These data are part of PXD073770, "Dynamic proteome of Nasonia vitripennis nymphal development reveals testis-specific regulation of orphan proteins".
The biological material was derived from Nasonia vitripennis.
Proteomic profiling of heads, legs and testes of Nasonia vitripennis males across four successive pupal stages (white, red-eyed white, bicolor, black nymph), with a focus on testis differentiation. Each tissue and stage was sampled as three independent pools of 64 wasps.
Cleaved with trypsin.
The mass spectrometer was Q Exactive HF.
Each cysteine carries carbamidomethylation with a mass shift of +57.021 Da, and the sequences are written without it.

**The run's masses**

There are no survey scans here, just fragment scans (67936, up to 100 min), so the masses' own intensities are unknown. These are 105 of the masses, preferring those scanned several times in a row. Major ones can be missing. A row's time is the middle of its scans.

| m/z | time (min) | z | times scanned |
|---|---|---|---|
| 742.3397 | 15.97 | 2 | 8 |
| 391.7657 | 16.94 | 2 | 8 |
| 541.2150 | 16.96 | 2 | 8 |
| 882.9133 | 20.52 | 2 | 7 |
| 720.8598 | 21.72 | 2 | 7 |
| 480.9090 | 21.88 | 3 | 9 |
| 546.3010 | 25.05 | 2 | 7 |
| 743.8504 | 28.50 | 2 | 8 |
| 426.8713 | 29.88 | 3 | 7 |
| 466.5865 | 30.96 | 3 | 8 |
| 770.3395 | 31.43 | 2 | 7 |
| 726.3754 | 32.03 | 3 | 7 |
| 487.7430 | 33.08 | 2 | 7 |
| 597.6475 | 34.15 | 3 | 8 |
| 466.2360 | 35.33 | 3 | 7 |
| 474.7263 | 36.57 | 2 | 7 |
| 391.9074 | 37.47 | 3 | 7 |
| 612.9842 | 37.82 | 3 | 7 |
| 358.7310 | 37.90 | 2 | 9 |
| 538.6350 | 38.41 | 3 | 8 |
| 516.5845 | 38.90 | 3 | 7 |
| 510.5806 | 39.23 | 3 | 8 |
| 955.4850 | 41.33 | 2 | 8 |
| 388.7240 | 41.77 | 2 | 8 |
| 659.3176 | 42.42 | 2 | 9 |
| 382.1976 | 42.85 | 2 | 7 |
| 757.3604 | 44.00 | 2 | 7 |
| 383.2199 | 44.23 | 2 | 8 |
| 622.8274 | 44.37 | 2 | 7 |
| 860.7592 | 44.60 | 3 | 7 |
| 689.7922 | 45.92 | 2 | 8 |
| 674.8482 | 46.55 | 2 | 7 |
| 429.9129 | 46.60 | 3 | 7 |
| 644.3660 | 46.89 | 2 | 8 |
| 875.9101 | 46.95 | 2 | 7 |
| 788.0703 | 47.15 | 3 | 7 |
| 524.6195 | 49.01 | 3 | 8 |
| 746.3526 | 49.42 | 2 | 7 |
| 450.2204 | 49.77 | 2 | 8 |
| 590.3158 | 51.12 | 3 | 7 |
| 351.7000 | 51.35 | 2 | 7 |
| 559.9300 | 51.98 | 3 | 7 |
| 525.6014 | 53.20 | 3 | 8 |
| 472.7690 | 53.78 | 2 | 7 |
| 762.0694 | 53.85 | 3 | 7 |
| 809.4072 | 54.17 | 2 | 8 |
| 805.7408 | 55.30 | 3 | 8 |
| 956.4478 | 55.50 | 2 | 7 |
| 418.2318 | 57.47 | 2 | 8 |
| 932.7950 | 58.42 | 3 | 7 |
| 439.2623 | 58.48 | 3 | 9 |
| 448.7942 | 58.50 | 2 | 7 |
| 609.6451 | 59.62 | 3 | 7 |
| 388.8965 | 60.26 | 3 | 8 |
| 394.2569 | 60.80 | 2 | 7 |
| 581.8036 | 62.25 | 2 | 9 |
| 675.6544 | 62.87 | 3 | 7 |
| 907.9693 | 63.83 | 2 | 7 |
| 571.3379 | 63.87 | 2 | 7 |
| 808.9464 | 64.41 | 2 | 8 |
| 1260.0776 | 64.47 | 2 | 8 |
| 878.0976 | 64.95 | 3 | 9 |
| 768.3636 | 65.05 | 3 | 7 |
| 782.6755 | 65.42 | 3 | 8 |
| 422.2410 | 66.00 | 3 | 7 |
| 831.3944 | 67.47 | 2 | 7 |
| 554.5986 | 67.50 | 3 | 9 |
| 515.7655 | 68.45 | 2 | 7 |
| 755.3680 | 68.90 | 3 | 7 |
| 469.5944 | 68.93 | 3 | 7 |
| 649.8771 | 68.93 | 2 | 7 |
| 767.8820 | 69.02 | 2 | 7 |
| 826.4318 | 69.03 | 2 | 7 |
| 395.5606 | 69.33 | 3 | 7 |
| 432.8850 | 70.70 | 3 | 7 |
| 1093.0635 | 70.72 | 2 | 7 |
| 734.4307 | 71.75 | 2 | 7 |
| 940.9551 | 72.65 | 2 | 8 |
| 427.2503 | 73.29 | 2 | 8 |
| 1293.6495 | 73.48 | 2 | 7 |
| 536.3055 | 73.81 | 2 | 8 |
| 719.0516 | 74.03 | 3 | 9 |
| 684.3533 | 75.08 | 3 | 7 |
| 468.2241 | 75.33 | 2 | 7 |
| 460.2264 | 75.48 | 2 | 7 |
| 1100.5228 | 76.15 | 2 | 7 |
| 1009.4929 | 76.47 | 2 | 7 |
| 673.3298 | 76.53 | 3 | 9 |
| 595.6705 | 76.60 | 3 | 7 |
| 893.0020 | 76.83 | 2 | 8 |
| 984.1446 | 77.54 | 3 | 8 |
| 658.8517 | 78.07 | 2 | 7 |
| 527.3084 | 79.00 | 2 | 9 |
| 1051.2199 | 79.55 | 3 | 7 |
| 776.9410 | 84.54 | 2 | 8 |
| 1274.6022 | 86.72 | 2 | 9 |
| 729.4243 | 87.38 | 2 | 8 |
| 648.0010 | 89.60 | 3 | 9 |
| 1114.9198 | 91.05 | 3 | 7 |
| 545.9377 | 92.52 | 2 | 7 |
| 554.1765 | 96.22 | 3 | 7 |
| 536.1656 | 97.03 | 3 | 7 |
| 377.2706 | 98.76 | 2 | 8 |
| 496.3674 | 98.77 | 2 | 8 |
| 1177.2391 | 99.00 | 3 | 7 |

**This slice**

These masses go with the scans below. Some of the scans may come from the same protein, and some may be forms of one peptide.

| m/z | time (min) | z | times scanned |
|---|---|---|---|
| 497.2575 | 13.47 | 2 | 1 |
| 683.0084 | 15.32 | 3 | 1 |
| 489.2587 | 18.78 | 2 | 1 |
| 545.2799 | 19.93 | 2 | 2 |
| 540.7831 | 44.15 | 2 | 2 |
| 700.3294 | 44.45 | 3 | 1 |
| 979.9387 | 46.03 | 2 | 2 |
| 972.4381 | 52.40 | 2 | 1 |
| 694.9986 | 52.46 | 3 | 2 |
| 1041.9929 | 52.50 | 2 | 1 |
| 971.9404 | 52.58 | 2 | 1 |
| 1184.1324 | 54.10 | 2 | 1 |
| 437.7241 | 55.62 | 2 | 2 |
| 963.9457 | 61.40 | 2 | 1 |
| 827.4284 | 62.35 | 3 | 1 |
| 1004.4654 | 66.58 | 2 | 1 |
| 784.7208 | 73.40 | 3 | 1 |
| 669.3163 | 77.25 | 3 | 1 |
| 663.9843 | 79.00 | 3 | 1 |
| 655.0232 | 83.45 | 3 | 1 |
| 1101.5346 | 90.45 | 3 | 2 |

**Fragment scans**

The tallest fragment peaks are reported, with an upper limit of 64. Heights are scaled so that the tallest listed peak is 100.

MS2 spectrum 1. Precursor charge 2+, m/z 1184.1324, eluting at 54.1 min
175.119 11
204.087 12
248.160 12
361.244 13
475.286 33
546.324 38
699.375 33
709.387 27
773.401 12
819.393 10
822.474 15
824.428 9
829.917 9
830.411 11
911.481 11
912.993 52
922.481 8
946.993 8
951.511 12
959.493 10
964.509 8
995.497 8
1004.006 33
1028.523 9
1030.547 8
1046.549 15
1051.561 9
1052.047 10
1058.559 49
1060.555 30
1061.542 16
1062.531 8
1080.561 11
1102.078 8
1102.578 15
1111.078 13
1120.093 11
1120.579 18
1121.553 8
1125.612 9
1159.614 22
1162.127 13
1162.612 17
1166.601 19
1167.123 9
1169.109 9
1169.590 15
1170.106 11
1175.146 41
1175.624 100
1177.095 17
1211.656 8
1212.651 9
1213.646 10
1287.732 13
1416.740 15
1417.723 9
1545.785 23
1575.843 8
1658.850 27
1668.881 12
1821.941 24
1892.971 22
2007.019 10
Peaks accounted for: 248.160 (y2); 361.244 (y3); 475.286 (y4); 546.324 (y5); 709.387 (y6); 822.474 (y7); 951.511 (y8); 1080.561 (y9); 1668.881 (y14); 912.993 (y15++); 699.375 (b7); 959.493 (b9); 1058.559 (b10); 1159.614 (b11); 1416.740 (b13); 1545.785 (b14); 773.401 (b14++); 1658.850 (b15); 1821.941 (b16); 911.481 (b16++); 1892.971 (b17); 946.993 (b17++); 2007.019 (b18); 1004.006 (b18++); 1060.555 (b19++); 1111.078 (b20++); 1062.531 (y9-H2O); 995.497 (b18-NH3++); 1051.561 (b19-H2O++); 1052.047 (b19-NH3++); 1102.078 (b20-H2O++); 1102.578 (b20-NH3++); 1175.624 (parent-NH3++)
ID: AITAADRPYVTKEELYANLTK
Chance of being right: 0.99
Alternatives: nothing close
Source protein: Spectrin alpha chain (A0A7M7IPM5)

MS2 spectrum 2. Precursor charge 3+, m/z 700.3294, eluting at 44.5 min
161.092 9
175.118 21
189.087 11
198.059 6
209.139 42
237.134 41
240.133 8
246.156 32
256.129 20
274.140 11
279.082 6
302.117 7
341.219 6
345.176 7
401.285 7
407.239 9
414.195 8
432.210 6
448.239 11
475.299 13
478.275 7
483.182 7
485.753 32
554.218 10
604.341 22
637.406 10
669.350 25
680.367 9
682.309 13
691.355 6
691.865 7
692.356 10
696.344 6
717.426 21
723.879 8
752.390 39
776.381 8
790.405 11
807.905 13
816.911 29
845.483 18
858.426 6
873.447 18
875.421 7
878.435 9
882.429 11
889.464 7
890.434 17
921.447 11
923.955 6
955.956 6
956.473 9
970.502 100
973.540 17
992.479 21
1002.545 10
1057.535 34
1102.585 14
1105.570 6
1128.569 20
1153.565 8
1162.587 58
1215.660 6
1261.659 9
Peaks accounted for: 175.118 (y1); 475.299 (y4); 604.341 (y5); 717.426 (y6); 845.483 (y7); 973.540 (y8); 1102.585 (y9); 1215.660 (y10); 680.367 (y12++); 723.879 (y13++); 752.390 (y14++); 816.911 (y15++); 890.434 (y16++); 955.956 (y17++); 189.087 (b2); 807.905 (y15-H2O++); 858.426 (y16-CH4SO++); 923.955 (y17-CH4SO++); 302.117 (b3-H2O); 161.092 (a2); 345.176 (int(SGSL))
ID: TSMM[Oxidation]EGSGSLEQQLEATKR
Chance of being right: 0.95
Alternatives: nothing close
Source protein: Spectrin alpha chain (A0A7M7IPM5)

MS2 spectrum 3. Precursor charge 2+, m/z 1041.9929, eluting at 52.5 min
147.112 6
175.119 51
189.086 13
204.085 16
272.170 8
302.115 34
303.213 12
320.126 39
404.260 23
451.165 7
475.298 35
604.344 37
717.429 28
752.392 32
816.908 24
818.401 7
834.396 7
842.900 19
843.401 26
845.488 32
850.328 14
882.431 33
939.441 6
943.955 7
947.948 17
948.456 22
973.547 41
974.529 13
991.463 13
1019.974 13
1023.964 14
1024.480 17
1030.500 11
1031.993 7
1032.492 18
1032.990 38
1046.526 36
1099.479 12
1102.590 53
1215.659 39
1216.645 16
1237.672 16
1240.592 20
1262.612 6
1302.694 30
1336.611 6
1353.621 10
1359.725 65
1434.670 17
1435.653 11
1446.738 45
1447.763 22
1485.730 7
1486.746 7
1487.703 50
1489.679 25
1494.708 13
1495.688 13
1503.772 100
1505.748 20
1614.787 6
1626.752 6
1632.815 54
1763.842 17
Against scan 2, the neutral mass is about 16.00 Da lighter. Shared peaks include that scan's y5, y6, y7, y8, y9, y10, y14++ and y15++. Shifted by that mass, divided by the ion's charge: that scan's y16++ to 882.431, y17++ to 947.948.
Peaks accounted for: 175.119 (y1); 303.213 (y2); 404.260 (y3); 475.298 (y4); 604.344 (y5); 717.429 (y6); 845.488 (y7); 973.547 (y8); 1102.590 (y9); 1215.659 (y10); 1302.694 (y11); 1359.725 (y12); 1446.738 (y13); 1503.772 (y14); 752.392 (y14++); 1632.815 (y15); 816.908 (y15++); 1763.842 (y16); 882.431 (y16++); 947.948 (y17++); 991.463 (y18++); 189.086 (b2); 320.126 (b3); 451.165 (b4); 1486.746 (y14-NH3); 1614.787 (y15-H2O); 939.441 (y17-NH3++); 302.115 (b3-H2O); 1032.990 (parent-H2O++); 948.456 (y17++ iso1)
ID: TSMMEGSGSLEQQLEATKR
Chance of being right: 0.99
Alternatives: nothing close
Source protein: Spectrin alpha chain (A0A7M7IPM5)

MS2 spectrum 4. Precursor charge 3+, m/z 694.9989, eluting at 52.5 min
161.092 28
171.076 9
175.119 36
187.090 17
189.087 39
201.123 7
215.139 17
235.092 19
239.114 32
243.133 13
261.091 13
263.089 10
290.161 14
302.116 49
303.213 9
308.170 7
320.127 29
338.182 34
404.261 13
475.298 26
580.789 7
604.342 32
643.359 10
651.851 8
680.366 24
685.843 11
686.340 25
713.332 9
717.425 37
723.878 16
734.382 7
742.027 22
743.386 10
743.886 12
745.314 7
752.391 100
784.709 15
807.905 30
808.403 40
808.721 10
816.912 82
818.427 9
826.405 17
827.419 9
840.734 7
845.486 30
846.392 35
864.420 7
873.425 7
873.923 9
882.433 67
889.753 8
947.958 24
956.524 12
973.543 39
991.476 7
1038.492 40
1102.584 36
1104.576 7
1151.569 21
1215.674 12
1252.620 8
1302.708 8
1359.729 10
The same neutral mass as scan 3, in a different charge state and at about the same time. Shared peaks include that scan's y10, y11, y12, y14++, y15++, y16++, y17++ and y18++.
Peaks accounted for: 175.119 (y1); 303.213 (y2); 404.261 (y3); 475.298 (y4); 604.342 (y5); 717.425 (y6); 845.486 (y7); 973.543 (y8); 1102.584 (y9); 1215.674 (y10); 1302.708 (y11); 651.851 (y11++); 1359.729 (y12); 680.366 (y12++); 723.878 (y13++); 752.391 (y14++); 816.912 (y15++); 882.433 (y16++); 947.958 (y17++); 991.476 (y18++); 189.087 (b2); 320.127 (b3); 956.524 (y8-NH3); 743.386 (y14-H2O++); 743.886 (y14-NH3++); 807.905 (y15-H2O++); 808.403 (y15-NH3++); 873.425 (y16-H2O++); 873.923 (y16-NH3++); 171.076 (b2-H2O); 302.116 (b3-H2O); 161.092 (a2); 201.123 (int(SL)); 215.139 (int(LE-CO)); 235.092 (int(MM-CO)); 243.133 (int(LE)); 261.091 (int(ME)); 263.089 (int(MM))
ID: TSMMEGSGSLEQQLEATKR
Chance of being right: 0.99
Alternatives: nothing close
Source protein: Spectrin alpha chain (A0A7M7IPM5)

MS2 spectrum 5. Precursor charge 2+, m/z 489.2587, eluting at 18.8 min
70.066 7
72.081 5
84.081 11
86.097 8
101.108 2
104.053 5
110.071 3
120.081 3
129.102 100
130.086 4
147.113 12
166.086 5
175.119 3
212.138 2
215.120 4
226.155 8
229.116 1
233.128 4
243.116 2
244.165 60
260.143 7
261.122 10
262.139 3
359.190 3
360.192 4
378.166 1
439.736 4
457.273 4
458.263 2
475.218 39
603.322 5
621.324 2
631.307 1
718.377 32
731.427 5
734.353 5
Peaks accounted for: 147.113 (y1); 244.165 (y2); 359.190 (y3); 458.263 (y4); 621.324 (y5); 718.377 (y6); 260.143 (b2); 734.353 (b6); 129.102 (y1-H2O); 130.086 (y1-NH3); 226.155 (y2-H2O); 243.116 (b2-NH3); 233.128 (int(PY-CO)); 261.122 (int(PY)); 360.192 (int(PYV)); 378.166 (int(YVD)); 475.218 (int(PYVD)); 70.066 (imm(P)); 72.081 (imm(V)); 84.081 (imm(K-NH3)); 101.108 (imm(K)); 104.053 (imm(M))
ID: MKPYVDPK
Chance of being right: 0.99
Alternatives: nothing close
Source protein: Spectrin alpha chain (A0A7M7IPM5)

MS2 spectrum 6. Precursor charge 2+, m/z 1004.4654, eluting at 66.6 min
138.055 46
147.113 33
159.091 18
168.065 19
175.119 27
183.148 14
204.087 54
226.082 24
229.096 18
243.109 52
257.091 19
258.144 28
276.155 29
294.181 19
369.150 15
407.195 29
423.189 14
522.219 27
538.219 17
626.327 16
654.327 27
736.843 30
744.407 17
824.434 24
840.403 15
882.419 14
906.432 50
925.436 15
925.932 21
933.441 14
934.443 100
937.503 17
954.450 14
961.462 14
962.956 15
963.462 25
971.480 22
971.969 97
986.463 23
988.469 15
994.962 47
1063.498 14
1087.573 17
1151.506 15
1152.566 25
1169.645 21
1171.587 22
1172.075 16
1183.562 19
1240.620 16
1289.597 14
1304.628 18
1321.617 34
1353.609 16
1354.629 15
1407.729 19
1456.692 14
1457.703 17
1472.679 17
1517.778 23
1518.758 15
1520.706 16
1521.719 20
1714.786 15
Peaks accounted for: 147.113 (y1); 294.181 (y2); 1063.498 (y8); 1304.628 (y11); 1520.706 (y13); 882.419 (y16++); 243.109 (b2); 226.082 (b2-NH3); 369.150 (b4-H2O); 925.436 (b10-H2O); 1183.562 (b12-NH3); 994.962 (parent-NH3++); 1521.719 (y13 iso1)
ID: NQSGVSEGALKEFSM[Oxidation]MFK via the M+2 peak
Chance of being right: 0.40
Alternatives: NQSGVSEGALKEFSMM[Oxidation]FK via the M+2 peak (confidence 0.35)
The peaks do not settle the modification site.
Source protein: Spectrin alpha chain (A0A7M7IPM5), if the peptide is right

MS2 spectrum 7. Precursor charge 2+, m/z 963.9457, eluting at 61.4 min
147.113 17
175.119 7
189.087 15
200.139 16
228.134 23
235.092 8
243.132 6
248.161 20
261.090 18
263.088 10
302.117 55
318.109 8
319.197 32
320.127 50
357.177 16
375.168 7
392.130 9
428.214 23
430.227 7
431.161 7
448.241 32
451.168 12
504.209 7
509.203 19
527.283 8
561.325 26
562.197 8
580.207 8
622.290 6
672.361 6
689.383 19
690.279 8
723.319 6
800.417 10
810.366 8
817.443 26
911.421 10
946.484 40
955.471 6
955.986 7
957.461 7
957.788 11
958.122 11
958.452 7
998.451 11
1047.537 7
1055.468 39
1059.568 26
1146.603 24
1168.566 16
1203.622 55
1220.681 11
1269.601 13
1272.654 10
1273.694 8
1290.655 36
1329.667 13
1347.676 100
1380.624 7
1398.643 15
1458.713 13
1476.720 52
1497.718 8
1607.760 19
Against scan 3, this peptide measures about 156.09 Da lighter. The peaks in common include that scan's b2, b3 and b4. Moved by the same mass: scan 3's y2 to 147.113 (y1 here), y3 to 248.161 (y2 here), y4 to 319.197 (y3 here), y5 to 448.241 (y4 here), y6 to 561.325 (y5 here).
Peaks accounted for: 147.113 (y1); 248.161 (y2); 319.197 (y3); 448.241 (y4); 561.325 (y5); 689.383 (y6); 817.443 (y7); 946.484 (y8); 1059.568 (y9); 1146.603 (y10); 1203.622 (y11); 1290.655 (y12); 1347.676 (y13); 1476.720 (y14); 1607.760 (y15); 189.087 (b2); 320.127 (b3); 451.168 (b4); 580.207 (b5); 430.227 (y4-H2O); 672.361 (y6-NH3); 800.417 (y7-NH3); 1272.654 (y12-H2O); 1329.667 (y13-H2O); 1458.713 (y14-H2O); 302.117 (b3-H2O); 562.197 (b5-H2O); 235.092 (int(MM-CO)); 243.132 (int(LE)); 261.090 (int(ME)); 263.088 (int(MM)); 318.109 (int(MEG)); 392.130 (int(MME))
ID: TSMMEGSGSLEQQLEATK
Chance of being right: 0.99
Alternatives: nothing close
Source protein: Spectrin alpha chain (A0A7M7IPM5)
Likely also present: NLEAVETLGSTSTICSDK (2+), giving 228.134 (b2); 357.177 (b3); 428.214 (b4); 509.203 (y4); 527.283 (b5); 622.290 (y5); 810.366 (y7); 998.451 (y9); 1055.468 (y10); 1269.601 (y12); 1398.643 (y13); 1497.718 (y14)

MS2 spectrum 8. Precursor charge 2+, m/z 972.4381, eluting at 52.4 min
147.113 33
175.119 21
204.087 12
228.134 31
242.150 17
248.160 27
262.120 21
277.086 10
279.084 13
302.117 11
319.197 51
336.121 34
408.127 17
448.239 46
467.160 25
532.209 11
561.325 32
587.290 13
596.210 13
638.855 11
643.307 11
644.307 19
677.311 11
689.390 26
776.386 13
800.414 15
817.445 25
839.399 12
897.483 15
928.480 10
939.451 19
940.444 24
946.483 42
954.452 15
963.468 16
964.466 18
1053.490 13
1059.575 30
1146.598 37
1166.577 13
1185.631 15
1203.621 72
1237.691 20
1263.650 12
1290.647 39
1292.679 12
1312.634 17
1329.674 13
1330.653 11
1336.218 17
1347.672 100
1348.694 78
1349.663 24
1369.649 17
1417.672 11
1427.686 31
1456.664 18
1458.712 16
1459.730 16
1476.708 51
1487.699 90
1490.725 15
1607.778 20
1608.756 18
Peaks accounted for: 147.113 (y1); 248.160 (y2); 319.197 (y3); 448.239 (y4); 561.325 (y5); 689.390 (y6); 817.445 (y7); 946.483 (y8); 1059.575 (y9); 1146.598 (y10); 1203.621 (y11); 1290.647 (y12); 1347.672 (y13); 1476.708 (y14); 467.160 (b4); 596.210 (b5); 800.414 (y7-NH3); 928.480 (y8-H2O); 1329.674 (y13-H2O); 1330.653 (y13-NH3); 1458.712 (y14-H2O); 302.117 (b3-H2O); 532.209 (b5-CH4SO); 242.150 (int(QL)); 277.086 (int(M[Oxidation]E)); 279.084 (int(MM[Oxidation])); 408.127 (int(MM[Oxidation]E))
ID: TSMM[Oxidation]EGSGSLEQQLEATK via the M+1 peak
Chance of being right: 0.60
Alternatives: TSM[Oxidation]MEGSGSLEQQLEATK via the M+1 peak (confidence 0.40)
The peaks do not settle the modification site.
Source protein: Spectrin alpha chain (A0A7M7IPM5)

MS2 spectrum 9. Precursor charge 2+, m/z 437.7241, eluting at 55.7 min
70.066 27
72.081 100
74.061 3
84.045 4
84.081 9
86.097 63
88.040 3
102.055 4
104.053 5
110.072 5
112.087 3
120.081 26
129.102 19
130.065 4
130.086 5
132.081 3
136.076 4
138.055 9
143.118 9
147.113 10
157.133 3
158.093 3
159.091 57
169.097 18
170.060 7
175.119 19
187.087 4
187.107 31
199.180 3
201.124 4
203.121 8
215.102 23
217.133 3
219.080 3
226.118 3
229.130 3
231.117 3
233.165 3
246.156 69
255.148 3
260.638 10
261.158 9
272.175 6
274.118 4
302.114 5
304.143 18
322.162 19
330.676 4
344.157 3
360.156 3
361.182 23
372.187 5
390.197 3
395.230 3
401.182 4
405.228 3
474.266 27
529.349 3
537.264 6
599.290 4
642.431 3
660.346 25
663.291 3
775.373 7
Peaks accounted for: 175.119 (y1); 246.156 (y2); 361.182 (y3); 474.266 (y4); 660.346 (y5); 330.676 (y5++); 775.373 (y6); 215.102 (b2); 401.182 (b3); 158.093 (y1-NH3); 229.130 (y2-NH3); 344.157 (y3-NH3); 322.162 (y5-NH3++); 187.107 (a2); 274.118 (int(DW-CO)); 302.114 (int(DW)); 72.081 (imm(V)); 86.097 (imm(L/I)); 88.040 (imm(D)); 112.087 (imm(R-NH3)); 159.091 (imm(W))
ID: VDWLDAR
Chance of being right: 0.99
Alternatives: nothing close
Source protein: C-type lectin domain-containing protein (100119467, A0A7M7G9T7)

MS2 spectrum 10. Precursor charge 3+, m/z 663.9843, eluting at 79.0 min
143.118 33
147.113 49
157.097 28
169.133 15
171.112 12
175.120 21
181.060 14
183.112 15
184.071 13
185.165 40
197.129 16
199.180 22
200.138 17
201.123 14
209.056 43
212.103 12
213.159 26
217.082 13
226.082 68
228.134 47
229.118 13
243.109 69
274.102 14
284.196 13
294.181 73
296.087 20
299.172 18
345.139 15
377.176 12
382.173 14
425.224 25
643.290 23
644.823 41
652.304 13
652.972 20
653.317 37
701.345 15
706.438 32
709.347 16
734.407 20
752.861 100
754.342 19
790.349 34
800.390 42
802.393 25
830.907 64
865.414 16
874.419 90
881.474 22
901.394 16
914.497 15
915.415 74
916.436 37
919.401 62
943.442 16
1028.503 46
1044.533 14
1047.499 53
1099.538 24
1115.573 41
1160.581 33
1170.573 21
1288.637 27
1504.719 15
Peaks accounted for: 147.113 (y1); 294.181 (y2); 425.224 (y3); 643.290 (y5); 919.401 (y7); 1047.499 (y8); 1160.581 (y9); 1288.637 (y11); 644.823 (y11++); 709.347 (y12++); 1504.719 (y13); 752.861 (y13++); 802.393 (y14++); 830.907 (y15++); 874.419 (y16++); 243.109 (b2); 943.442 (b10); 901.394 (y7-H2O); 865.414 (y16-H2O++); 226.082 (b2-NH3); 217.082 (int(SE)); 274.102 (int(SEG)); 345.139 (int(SEGA))
ID: NQSGVSEGALKEFSMMFK
Chance of being right: 0.99
Alternatives: nothing close
Source protein: Spectrin alpha chain (A0A7M7IPM5)
Likely also present: GVAALDFYLSDR (2+), giving 157.097 (b2); 175.120 (y1); 228.134 (b3); 299.172 (b4); 377.176 (y3); 800.390 (y6); 915.415 (y7); 1028.503 (y8); 1099.538 (y9); 1170.573 (y10)

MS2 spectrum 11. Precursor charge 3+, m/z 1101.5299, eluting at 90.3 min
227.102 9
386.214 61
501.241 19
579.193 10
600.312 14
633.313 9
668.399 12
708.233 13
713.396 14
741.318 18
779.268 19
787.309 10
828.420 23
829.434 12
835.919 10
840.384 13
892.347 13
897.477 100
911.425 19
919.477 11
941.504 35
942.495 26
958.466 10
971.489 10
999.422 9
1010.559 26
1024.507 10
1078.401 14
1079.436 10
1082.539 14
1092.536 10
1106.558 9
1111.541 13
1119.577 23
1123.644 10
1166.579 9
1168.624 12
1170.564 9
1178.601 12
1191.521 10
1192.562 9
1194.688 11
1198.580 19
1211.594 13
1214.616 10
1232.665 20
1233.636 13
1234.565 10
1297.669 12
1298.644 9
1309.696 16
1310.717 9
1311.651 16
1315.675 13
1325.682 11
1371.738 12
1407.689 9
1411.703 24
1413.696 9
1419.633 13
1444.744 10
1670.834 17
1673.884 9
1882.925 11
Peaks accounted for: 386.214 (y3); 501.241 (y4); 600.312 (y5); 713.396 (y6); 828.420 (y7); 941.504 (y8); 1168.624 (y10); 1297.669 (y11); 1444.744 (y12); 1670.834 (y14); 835.919 (y14++); 1882.925 (y16); 1234.565 (b11); 1419.633 (b13); 958.466 (b9-H2O); 1170.564 (b11-CH4SO)
ID: ALGYDLPM[Oxidation]VEEGQPDPEFENILDIVDPNR via the M+1 peak
Chance of being right: 0.90
Alternatives: nothing close
Source protein: Spectrin alpha chain (A0A7M7IPM5)

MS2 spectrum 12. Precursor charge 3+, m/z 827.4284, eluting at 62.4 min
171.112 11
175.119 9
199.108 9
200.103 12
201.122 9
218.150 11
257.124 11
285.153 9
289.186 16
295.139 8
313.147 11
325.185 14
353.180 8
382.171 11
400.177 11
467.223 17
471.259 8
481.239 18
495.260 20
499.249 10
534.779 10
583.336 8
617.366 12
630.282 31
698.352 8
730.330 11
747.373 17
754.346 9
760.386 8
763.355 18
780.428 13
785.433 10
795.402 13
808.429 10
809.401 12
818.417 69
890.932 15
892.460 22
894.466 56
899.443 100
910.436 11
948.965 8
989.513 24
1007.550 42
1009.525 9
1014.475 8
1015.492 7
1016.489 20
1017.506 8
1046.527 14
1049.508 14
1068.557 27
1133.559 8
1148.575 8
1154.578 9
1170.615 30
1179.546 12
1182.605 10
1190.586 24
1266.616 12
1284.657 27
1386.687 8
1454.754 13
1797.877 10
Peaks accounted for: 785.433 (y7); 1068.557 (y9); 534.779 (y9++); 1182.605 (y10); 1386.687 (y12); 1797.877 (y16); 899.443 (y16++); 948.965 (y17++); 1049.508 (y19++); 1148.575 (y21++); 780.428 (b8); 890.932 (y16-NH3++); 1133.559 (b12-H2O); 295.139 (int(PTN-H2O)); 313.147 (int(PTN)); 325.185 (int(VPAG)); 499.249 (int(PTNSV))
ID: LAPTNSVPAGWGFNPWSQTGHKK
Chance of being right: 0.90
Alternatives: nothing close
Source protein: C-type lectin domain-containing protein (100119467, A0A7M7G9T7)
Likely also present: QAGLNYINYSQIAAK (2+), giving 200.103 (b2); 218.150 (y2); 257.124 (b3); 289.186 (y3); 894.466 (y8); 1007.550 (y9); 1170.615 (y10); 1284.657 (y11); 1454.754 (y13)

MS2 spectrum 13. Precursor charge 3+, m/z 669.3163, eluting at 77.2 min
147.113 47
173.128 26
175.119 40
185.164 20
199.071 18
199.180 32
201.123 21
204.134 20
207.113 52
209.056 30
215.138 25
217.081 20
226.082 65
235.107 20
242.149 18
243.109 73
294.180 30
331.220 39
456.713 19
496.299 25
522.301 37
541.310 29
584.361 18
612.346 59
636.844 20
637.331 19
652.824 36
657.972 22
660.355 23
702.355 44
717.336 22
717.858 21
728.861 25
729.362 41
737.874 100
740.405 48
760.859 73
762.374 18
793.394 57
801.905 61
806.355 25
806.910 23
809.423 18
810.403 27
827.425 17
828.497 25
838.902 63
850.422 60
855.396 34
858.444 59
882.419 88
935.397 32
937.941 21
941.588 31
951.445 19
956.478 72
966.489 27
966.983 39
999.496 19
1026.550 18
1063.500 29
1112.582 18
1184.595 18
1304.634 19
Relative to scan 10, the neutral mass is about 16.00 Da heavier. The peaks in common include that scan's b2, y1 and y2. Shifted by that mass, divided by the ion's charge: that scan's y7 to 935.397, y8 to 1063.500, y11 to 1304.634, y11++ to 652.824, y12++ to 717.336.
Peaks accounted for: 147.113 (y1); 294.180 (y2); 806.355 (y6); 935.397 (y7); 1063.500 (y8); 1304.634 (y11); 652.824 (y11++); 717.336 (y12++); 760.859 (y13++); 838.902 (y15++); 882.419 (y16++); 243.109 (b2); 999.496 (y8-CH4SO); 1112.582 (y9-CH4SO); 728.861 (y13-CH4SO++); 850.422 (y16-CH4SO++); 937.941 (y17-NH3++); 226.082 (b2-NH3); 242.149 (int(GAL)); 729.362 (y13-CH4SO++ iso1)
ID: NQSGVSEGALKEFSM[Oxidation]MFK
Chance of being right: 0.55
Alternatives: NQSGVSEGALKEFSMM[Oxidation]FK (confidence 0.45)
The peaks do not settle the modification site.
Source protein: Spectrin alpha chain (A0A7M7IPM5)

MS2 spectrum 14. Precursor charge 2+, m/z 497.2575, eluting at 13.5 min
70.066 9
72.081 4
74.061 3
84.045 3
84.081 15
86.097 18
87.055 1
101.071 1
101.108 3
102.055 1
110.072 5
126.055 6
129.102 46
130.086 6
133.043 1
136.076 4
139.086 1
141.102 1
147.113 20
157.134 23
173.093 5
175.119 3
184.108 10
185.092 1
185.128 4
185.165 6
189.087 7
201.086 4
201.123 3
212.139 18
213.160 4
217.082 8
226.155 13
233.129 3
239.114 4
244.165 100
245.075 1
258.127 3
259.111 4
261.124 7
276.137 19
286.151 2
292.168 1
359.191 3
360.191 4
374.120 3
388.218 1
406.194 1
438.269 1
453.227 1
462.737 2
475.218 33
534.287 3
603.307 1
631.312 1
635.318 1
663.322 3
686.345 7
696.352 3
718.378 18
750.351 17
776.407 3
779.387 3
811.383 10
Relative to scan 5, the neutral mass is about 16.00 Da heavier. Recurring here: that scan's y1, y2, y3 and y6. Moved by the same mass: that scan's b2 to 276.137, b6 to 750.351.
Peaks accounted for: 147.113 (y1); 244.165 (y2); 359.191 (y3); 718.378 (y6); 276.137 (b2); 635.318 (b5); 750.351 (b6); 129.102 (y1-H2O); 130.086 (y1-NH3); 226.155 (y2-H2O); 603.307 (y5-H2O); 212.139 (b2-CH4SO); 258.127 (b2-H2O); 259.111 (b2-NH3); 686.345 (b6-CH4SO); 233.129 (int(PY-CO)); 261.124 (int(PY)); 360.191 (int(PYV)); 475.218 (int(PYVD)); 70.066 (imm(P)); 72.081 (imm(V)); 84.081 (imm(K-NH3)); 101.108 (imm(K)); 136.076 (imm(Y))
ID: M[Oxidation]KPYVDPK
Chance of being right: 0.99
Alternatives: nothing close
Source protein: Spectrin alpha chain (A0A7M7IPM5)

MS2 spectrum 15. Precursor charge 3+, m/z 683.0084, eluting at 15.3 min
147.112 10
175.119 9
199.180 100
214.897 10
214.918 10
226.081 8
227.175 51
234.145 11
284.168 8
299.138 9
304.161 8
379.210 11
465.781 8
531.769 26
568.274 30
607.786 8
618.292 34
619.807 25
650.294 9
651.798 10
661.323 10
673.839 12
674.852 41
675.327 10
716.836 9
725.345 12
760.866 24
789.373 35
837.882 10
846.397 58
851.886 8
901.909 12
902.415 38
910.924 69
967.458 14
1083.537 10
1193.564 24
Peaks accounted for: 147.112 (y1); 234.145 (y2); 1193.564 (y12); 661.323 (y13++); 725.345 (y14++); 760.866 (y15++); 789.373 (y16++); 846.397 (y17++); 910.924 (y18++); 967.458 (y19++); 227.175 (b2); 716.836 (y14-NH3++); 837.882 (y17-NH3++); 901.909 (y18-H2O++); 902.415 (y18-NH3++); 199.180 (a2)
ID: LLENGAQQSGTDKQNSAASK
Chance of being right: 0.99
Alternatives: nothing close
Source protein: phosphatidylinositol-3,4-bisphosphate 4-phosphatase (A0A7M7HBE9)

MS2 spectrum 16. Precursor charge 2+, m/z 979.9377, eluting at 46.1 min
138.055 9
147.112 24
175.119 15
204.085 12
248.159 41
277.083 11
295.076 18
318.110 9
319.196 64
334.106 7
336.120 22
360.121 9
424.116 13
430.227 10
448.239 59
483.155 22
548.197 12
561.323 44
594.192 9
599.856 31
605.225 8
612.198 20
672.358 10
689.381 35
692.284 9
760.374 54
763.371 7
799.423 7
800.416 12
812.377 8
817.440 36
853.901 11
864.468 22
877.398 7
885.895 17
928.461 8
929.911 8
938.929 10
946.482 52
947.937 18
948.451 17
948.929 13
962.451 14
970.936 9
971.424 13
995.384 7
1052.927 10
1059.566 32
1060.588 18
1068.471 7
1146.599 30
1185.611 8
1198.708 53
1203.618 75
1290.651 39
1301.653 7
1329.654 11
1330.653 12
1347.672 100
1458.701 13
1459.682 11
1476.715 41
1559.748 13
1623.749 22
Against scan 7, the neutral mass is about 31.98 Da heavier. The peaks in common include that scan's y7, y8, y9, y10, y11, y12, y13 and y14. Moved by the same mass: that scan's b4 to 483.155, b5 to 612.198.
Peaks accounted for: 147.112 (y1); 248.159 (y2); 319.196 (y3); 448.239 (y4); 561.323 (y5); 689.381 (y6); 817.440 (y7); 946.482 (y8); 1059.566 (y9); 1146.599 (y10); 1203.618 (y11); 1290.651 (y12); 1347.672 (y13); 1476.715 (y14); 1623.749 (y15); 812.377 (y15++); 885.895 (y16++); 336.120 (b3); 483.155 (b4); 612.198 (b5); 430.227 (y4-H2O); 672.358 (y6-NH3); 799.423 (y7-H2O); 800.416 (y7-NH3); 1185.611 (y11-H2O); 1329.654 (y13-H2O); 1330.653 (y13-NH3); 1458.701 (y14-H2O); 1459.682 (y14-NH3); 1559.748 (y15-CH4SO); 853.901 (y16-CH4SO++); 318.110 (b3-H2O); 548.197 (b5-CH4SO); 594.192 (b5-H2O); 605.225 (b6-CH4SO); 995.384 (b10-H2O); 947.937 (parent-CH4SO++); 970.936 (parent-H2O++); 971.424 (parent-NH3++); 277.083 (int(M[Oxidation]E)); 295.076 (int(M[Oxidation]M[Oxidation])); 334.106 (int(M[Oxidation]EG))
ID: TSM[Oxidation]M[Oxidation]EGSGSLEQQLEATK
Chance of being right: 0.99
Alternatives: nothing close
Source protein: Spectrin alpha chain (A0A7M7IPM5)

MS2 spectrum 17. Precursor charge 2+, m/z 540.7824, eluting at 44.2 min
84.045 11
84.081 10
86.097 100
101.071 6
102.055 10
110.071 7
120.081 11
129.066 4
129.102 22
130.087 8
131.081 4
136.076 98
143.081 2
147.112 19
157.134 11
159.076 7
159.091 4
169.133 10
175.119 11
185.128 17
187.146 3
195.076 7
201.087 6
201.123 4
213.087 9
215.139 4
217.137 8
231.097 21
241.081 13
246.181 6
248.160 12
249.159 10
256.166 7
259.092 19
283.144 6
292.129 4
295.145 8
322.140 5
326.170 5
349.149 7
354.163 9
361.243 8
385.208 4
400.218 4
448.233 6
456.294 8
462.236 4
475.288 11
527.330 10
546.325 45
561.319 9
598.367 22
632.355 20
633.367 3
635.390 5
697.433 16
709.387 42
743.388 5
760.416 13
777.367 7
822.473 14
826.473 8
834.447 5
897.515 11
Relative to scan 1, the neutral mass is about 1286.70 Da lighter. Recurring here: that scan's y2, y3, y4, y5, y6 and y7. Shifted by that mass: that scan's b14 to 259.092 (b2 here).
Peaks accounted for: 147.112 (y1); 248.160 (y2); 361.243 (y3); 475.288 (y4); 546.325 (y5); 709.387 (y6); 822.473 (y7); 259.092 (b2); 129.102 (y1-H2O); 130.087 (y1-NH3); 241.081 (b2-H2O); 354.163 (b3-H2O); 102.055 (a1); 231.097 (a2); 187.146 (int(LT-CO)); 215.139 (int(LT)); 349.149 (int(YAN)); 400.218 (int(ANLT)); 462.236 (int(LYAN)); 84.045 (imm(E-H2O)); 84.081 (imm(K-NH3)); 86.097 (imm(L/I)); 136.076 (imm(Y))
ID: EELYANLTK
Chance of being right: 0.99
Alternatives: nothing close
Source protein: Spectrin alpha chain (A0A7M7IPM5)
Likely also present: IAAEVAAPLAR (2+), giving 175.119 (y1); 185.128 (b2); 256.166 (b3); 385.208 (b4); 456.294 (y4); 527.330 (y5); 598.367 (y6); 697.433 (y7); 826.473 (y8); 897.515 (y9)

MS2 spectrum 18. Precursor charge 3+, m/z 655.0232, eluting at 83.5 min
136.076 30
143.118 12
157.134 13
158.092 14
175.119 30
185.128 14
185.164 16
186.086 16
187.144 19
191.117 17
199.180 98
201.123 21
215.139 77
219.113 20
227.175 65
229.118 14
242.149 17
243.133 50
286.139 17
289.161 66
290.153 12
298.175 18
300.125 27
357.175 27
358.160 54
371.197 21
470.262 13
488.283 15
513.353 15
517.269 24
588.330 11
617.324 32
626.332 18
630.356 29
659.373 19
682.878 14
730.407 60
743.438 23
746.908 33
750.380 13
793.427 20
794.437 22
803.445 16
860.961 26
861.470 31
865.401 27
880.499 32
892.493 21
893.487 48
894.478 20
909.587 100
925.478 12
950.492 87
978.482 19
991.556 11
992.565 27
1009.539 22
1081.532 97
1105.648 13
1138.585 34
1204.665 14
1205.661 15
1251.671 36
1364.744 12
Peaks accounted for: 175.119 (y1); 289.161 (y2); 517.269 (y4); 630.356 (y5); 743.438 (y6); 880.499 (y7); 1009.539 (y8); 1138.585 (y9); 1251.671 (y10); 626.332 (y10++); 1364.744 (y11); 682.878 (y11++); 746.908 (y13++); 803.445 (y14++); 860.961 (y15++); 925.478 (y16++); 243.133 (b2); 358.160 (b3); 158.092 (y1-NH3); 617.324 (y10-H2O++); 794.437 (y14-H2O++); 215.139 (a2); 242.149 (int(LGA)); 286.139 (int(DLG)); 357.175 (int(DLGA)); 861.470 (y15++ iso1)
ID: IEDLGAILEEHLILDNR
Chance of being right: 0.99
Alternatives: nothing close
Source protein: Spectrin alpha chain (A0A7M7IPM5)
Likely also present: LAFLDVEAFER (2+), giving 185.128 (b2); 659.373 (b6); 750.380 (y6); 865.401 (y7); 978.482 (y8)

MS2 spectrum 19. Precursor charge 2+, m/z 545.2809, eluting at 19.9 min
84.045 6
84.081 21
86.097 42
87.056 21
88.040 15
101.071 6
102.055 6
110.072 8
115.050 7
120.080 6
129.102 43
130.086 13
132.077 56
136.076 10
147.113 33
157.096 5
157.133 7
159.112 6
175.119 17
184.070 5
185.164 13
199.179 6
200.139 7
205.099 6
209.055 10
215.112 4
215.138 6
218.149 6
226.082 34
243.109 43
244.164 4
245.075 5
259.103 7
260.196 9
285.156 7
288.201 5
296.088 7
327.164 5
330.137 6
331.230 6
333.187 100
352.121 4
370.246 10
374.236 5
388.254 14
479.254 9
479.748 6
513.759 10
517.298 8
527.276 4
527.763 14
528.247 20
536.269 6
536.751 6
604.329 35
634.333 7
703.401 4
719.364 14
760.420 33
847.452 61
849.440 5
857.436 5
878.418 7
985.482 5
Relative to scan 10, this peptide measures about 900.38 Da lighter. Recurring here: that scan's b2 and y1. Moved by the same mass: scan 10's y9 to 260.196 (y2 here), y11 to 388.254 (y4 here), y13 to 604.329 (y6 here).
Peaks accounted for: 147.113 (y1); 260.196 (y2); 331.230 (y3); 388.254 (y4); 517.298 (y5); 604.329 (y6); 703.401 (y7); 760.420 (y8); 847.452 (y9); 243.109 (b2); 330.137 (b3); 129.102 (y1-H2O); 130.086 (y1-NH3); 370.246 (y4-H2O); 479.254 (y10-H2O++); 479.748 (y10-NH3++); 226.082 (b2-NH3); 87.056 (a1); 215.112 (a2); 536.269 (parent-H2O++); 157.096 (int(GV)); 84.045 (imm(E-H2O)); 84.081 (imm(K-NH3)); 86.097 (imm(L/I)); 101.071 (imm(Q)); 102.055 (imm(E))
ID: NQSGVSEGALK
Chance of being right: 0.99
Alternatives: nothing close
Source protein: Spectrin alpha chain (A0A7M7IPM5)

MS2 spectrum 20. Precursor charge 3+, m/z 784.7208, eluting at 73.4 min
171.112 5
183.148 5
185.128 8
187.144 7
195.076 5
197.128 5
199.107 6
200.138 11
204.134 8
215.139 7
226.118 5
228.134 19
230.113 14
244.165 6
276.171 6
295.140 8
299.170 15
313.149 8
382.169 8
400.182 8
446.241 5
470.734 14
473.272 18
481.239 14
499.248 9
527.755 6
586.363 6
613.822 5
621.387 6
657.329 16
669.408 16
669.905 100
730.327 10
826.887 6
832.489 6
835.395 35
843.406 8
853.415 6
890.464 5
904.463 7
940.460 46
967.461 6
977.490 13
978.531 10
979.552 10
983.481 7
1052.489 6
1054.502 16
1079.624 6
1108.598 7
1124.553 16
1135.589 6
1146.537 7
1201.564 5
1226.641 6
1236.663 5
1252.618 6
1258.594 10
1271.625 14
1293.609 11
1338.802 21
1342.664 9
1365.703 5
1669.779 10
Against scan 12, this peptide measures about 128.12 Da lighter. Shifted by that mass, divided by the ion's charge: that scan's y10 to 1054.502 (y9 here), y16 to 1669.779 (y15 here), y16++ to 835.395 (y15++ here).
Peaks accounted for: 657.329 (y6); 843.406 (y7); 940.460 (y8); 470.734 (y8++); 1054.502 (y9); 527.755 (y9++); 1201.564 (y10); 1258.594 (y11); 1669.779 (y15); 835.395 (y15++); 185.128 (b2); 826.887 (y15-NH3++); 890.464 (b10-H2O); 226.118 (int(PAG)); 295.140 (int(PTN-H2O)); 313.149 (int(PTN)); 400.182 (int(PTNS)); 499.248 (int(PTNSV))
ID: LAPTNSVPAGWGFNPWSQTGHK
Chance of being right: 0.90
Alternatives: nothing close
Source protein: C-type lectin domain-containing protein (100119467, A0A7M7G9T7)

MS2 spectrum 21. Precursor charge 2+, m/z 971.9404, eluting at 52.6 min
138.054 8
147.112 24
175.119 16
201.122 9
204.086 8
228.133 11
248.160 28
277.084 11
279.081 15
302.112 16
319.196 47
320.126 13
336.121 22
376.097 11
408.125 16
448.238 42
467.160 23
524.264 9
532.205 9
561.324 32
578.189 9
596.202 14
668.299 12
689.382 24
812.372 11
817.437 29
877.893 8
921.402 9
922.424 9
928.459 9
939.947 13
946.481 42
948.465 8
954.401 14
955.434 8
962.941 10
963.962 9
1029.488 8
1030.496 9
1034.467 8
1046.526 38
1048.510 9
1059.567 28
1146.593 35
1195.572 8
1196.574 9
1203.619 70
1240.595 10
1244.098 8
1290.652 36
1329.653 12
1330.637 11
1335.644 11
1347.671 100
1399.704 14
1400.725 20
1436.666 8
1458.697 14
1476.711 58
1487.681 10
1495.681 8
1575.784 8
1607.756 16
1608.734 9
Against scan 16, the neutral mass is about 15.99 Da lighter. Shared peaks include scan 16's y8, y9, y10, y11, y12, y13, y14 and y15++. Shifted by that mass, divided by the ion's charge: that scan's b3 to 320.126, b4 to 467.160, b5 to 596.202, y16++ to 877.893.
Peaks accounted for: 147.112 (y1); 248.160 (y2); 319.196 (y3); 448.238 (y4); 561.324 (y5); 689.382 (y6); 817.437 (y7); 946.481 (y8); 1059.567 (y9); 1146.593 (y10); 1203.619 (y11); 1290.652 (y12); 1347.671 (y13); 1476.711 (y14); 812.372 (y15++); 877.893 (y16++); 921.402 (y17++); 320.126 (b3); 467.160 (b4); 596.202 (b5); 928.459 (y8-H2O); 1329.653 (y13-H2O); 1330.637 (y13-NH3); 1458.697 (y14-H2O); 302.112 (b3-H2O); 532.205 (b5-CH4SO); 578.189 (b5-H2O); 962.941 (parent-H2O++); 201.122 (int(SL)); 277.084 (int(M[Oxidation]E)); 279.081 (int(MM[Oxidation])); 408.125 (int(MM[Oxidation]E))
ID: TSMM[Oxidation]EGSGSLEQQLEATK
Chance of being right: 0.85
Alternatives: TSM[Oxidation]MEGSGSLEQQLEATK (confidence 0.15)
The peaks do not settle the modification site.
Source protein: Spectrin alpha chain (A0A7M7IPM5)

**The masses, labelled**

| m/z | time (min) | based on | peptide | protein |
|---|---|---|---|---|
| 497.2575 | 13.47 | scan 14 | M[Oxidation]KPYVDPK | Spectrin alpha chain (A0A7M7IPM5) |
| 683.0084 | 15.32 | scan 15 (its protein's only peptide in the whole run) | LLENGAQQSGTDKQNSAASK | phosphatidylinositol-3,4-bisphosphate 4-phosphatase (A0A7M7HBE9) (rests on one peptide) |
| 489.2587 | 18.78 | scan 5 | MKPYVDPK | Spectrin alpha chain (A0A7M7IPM5) |
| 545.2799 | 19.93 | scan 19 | NQSGVSEGALK | Spectrin alpha chain (A0A7M7IPM5) |
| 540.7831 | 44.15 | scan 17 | EELYANLTK | Spectrin alpha chain (A0A7M7IPM5) |
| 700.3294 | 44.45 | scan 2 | TSMM[Oxidation]EGSGSLEQQLEATKR | Spectrin alpha chain (A0A7M7IPM5) |
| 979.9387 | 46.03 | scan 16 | TSM[Oxidation]M[Oxidation]EGSGSLEQQLEATK | Spectrin alpha chain (A0A7M7IPM5) |
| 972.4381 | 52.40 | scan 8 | TSMM[Oxidation]EGSGSLEQQLEATK via the M+1 peak (site uncertain) | Spectrin alpha chain (A0A7M7IPM5) |
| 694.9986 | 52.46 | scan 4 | TSMMEGSGSLEQQLEATKR | Spectrin alpha chain (A0A7M7IPM5) |
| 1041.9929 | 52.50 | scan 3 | TSMMEGSGSLEQQLEATKR | Spectrin alpha chain (A0A7M7IPM5) |
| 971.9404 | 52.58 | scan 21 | TSMM[Oxidation]EGSGSLEQQLEATK (site uncertain) | Spectrin alpha chain (A0A7M7IPM5) |
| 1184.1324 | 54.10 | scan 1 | AITAADRPYVTKEELYANLTK | Spectrin alpha chain (A0A7M7IPM5) |
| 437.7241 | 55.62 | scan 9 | VDWLDAR | C-type lectin domain-containing protein (A0A7M7G9T7) |
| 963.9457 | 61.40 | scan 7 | TSMMEGSGSLEQQLEATK | Spectrin alpha chain (A0A7M7IPM5) |
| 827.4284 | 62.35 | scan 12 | LAPTNSVPAGWGFNPWSQTGHKK | C-type lectin domain-containing protein (A0A7M7G9T7) |
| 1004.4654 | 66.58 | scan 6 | NQSGVSEGALKEFSM[Oxidation]MFK via the M+2 peak (only a guess) | Spectrin alpha chain (A0A7M7IPM5), if the peptide is right |
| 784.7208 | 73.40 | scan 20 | LAPTNSVPAGWGFNPWSQTGHK | C-type lectin domain-containing protein (A0A7M7G9T7) |
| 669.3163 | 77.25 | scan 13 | NQSGVSEGALKEFSM[Oxidation]MFK (site uncertain) | Spectrin alpha chain (A0A7M7IPM5) |
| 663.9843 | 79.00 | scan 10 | NQSGVSEGALKEFSMMFK | Spectrin alpha chain (A0A7M7IPM5) |
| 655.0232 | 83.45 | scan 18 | IEDLGAILEEHLILDNR | Spectrin alpha chain (A0A7M7IPM5) |
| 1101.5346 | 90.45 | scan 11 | ALGYDLPM[Oxidation]VEEGQPDPEFENILDIVDPNR via the M+1 peak | Spectrin alpha chain (A0A7M7IPM5) |

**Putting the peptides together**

- Scans 1, 2, 3, 4, 5, 7, 8, 10, 11, 13, 14, 16, 17, 18, 19 and 21: 9 peptides of Spectrin alpha chain (A0A7M7IPM5). These scans cover residues 2195-2213, 2228-2244, 2279-2296, 2317-2345, 2378-2398 and 2408-2415 of its 2436 residues. Scan 6 may belong here too.
- Scans 9, 12 and 20: 3 peptides of C-type lectin domain-containing protein (100119467, A0A7M7G9T7). These scans cover residues 71-77 and 146-168 of its 232 residues.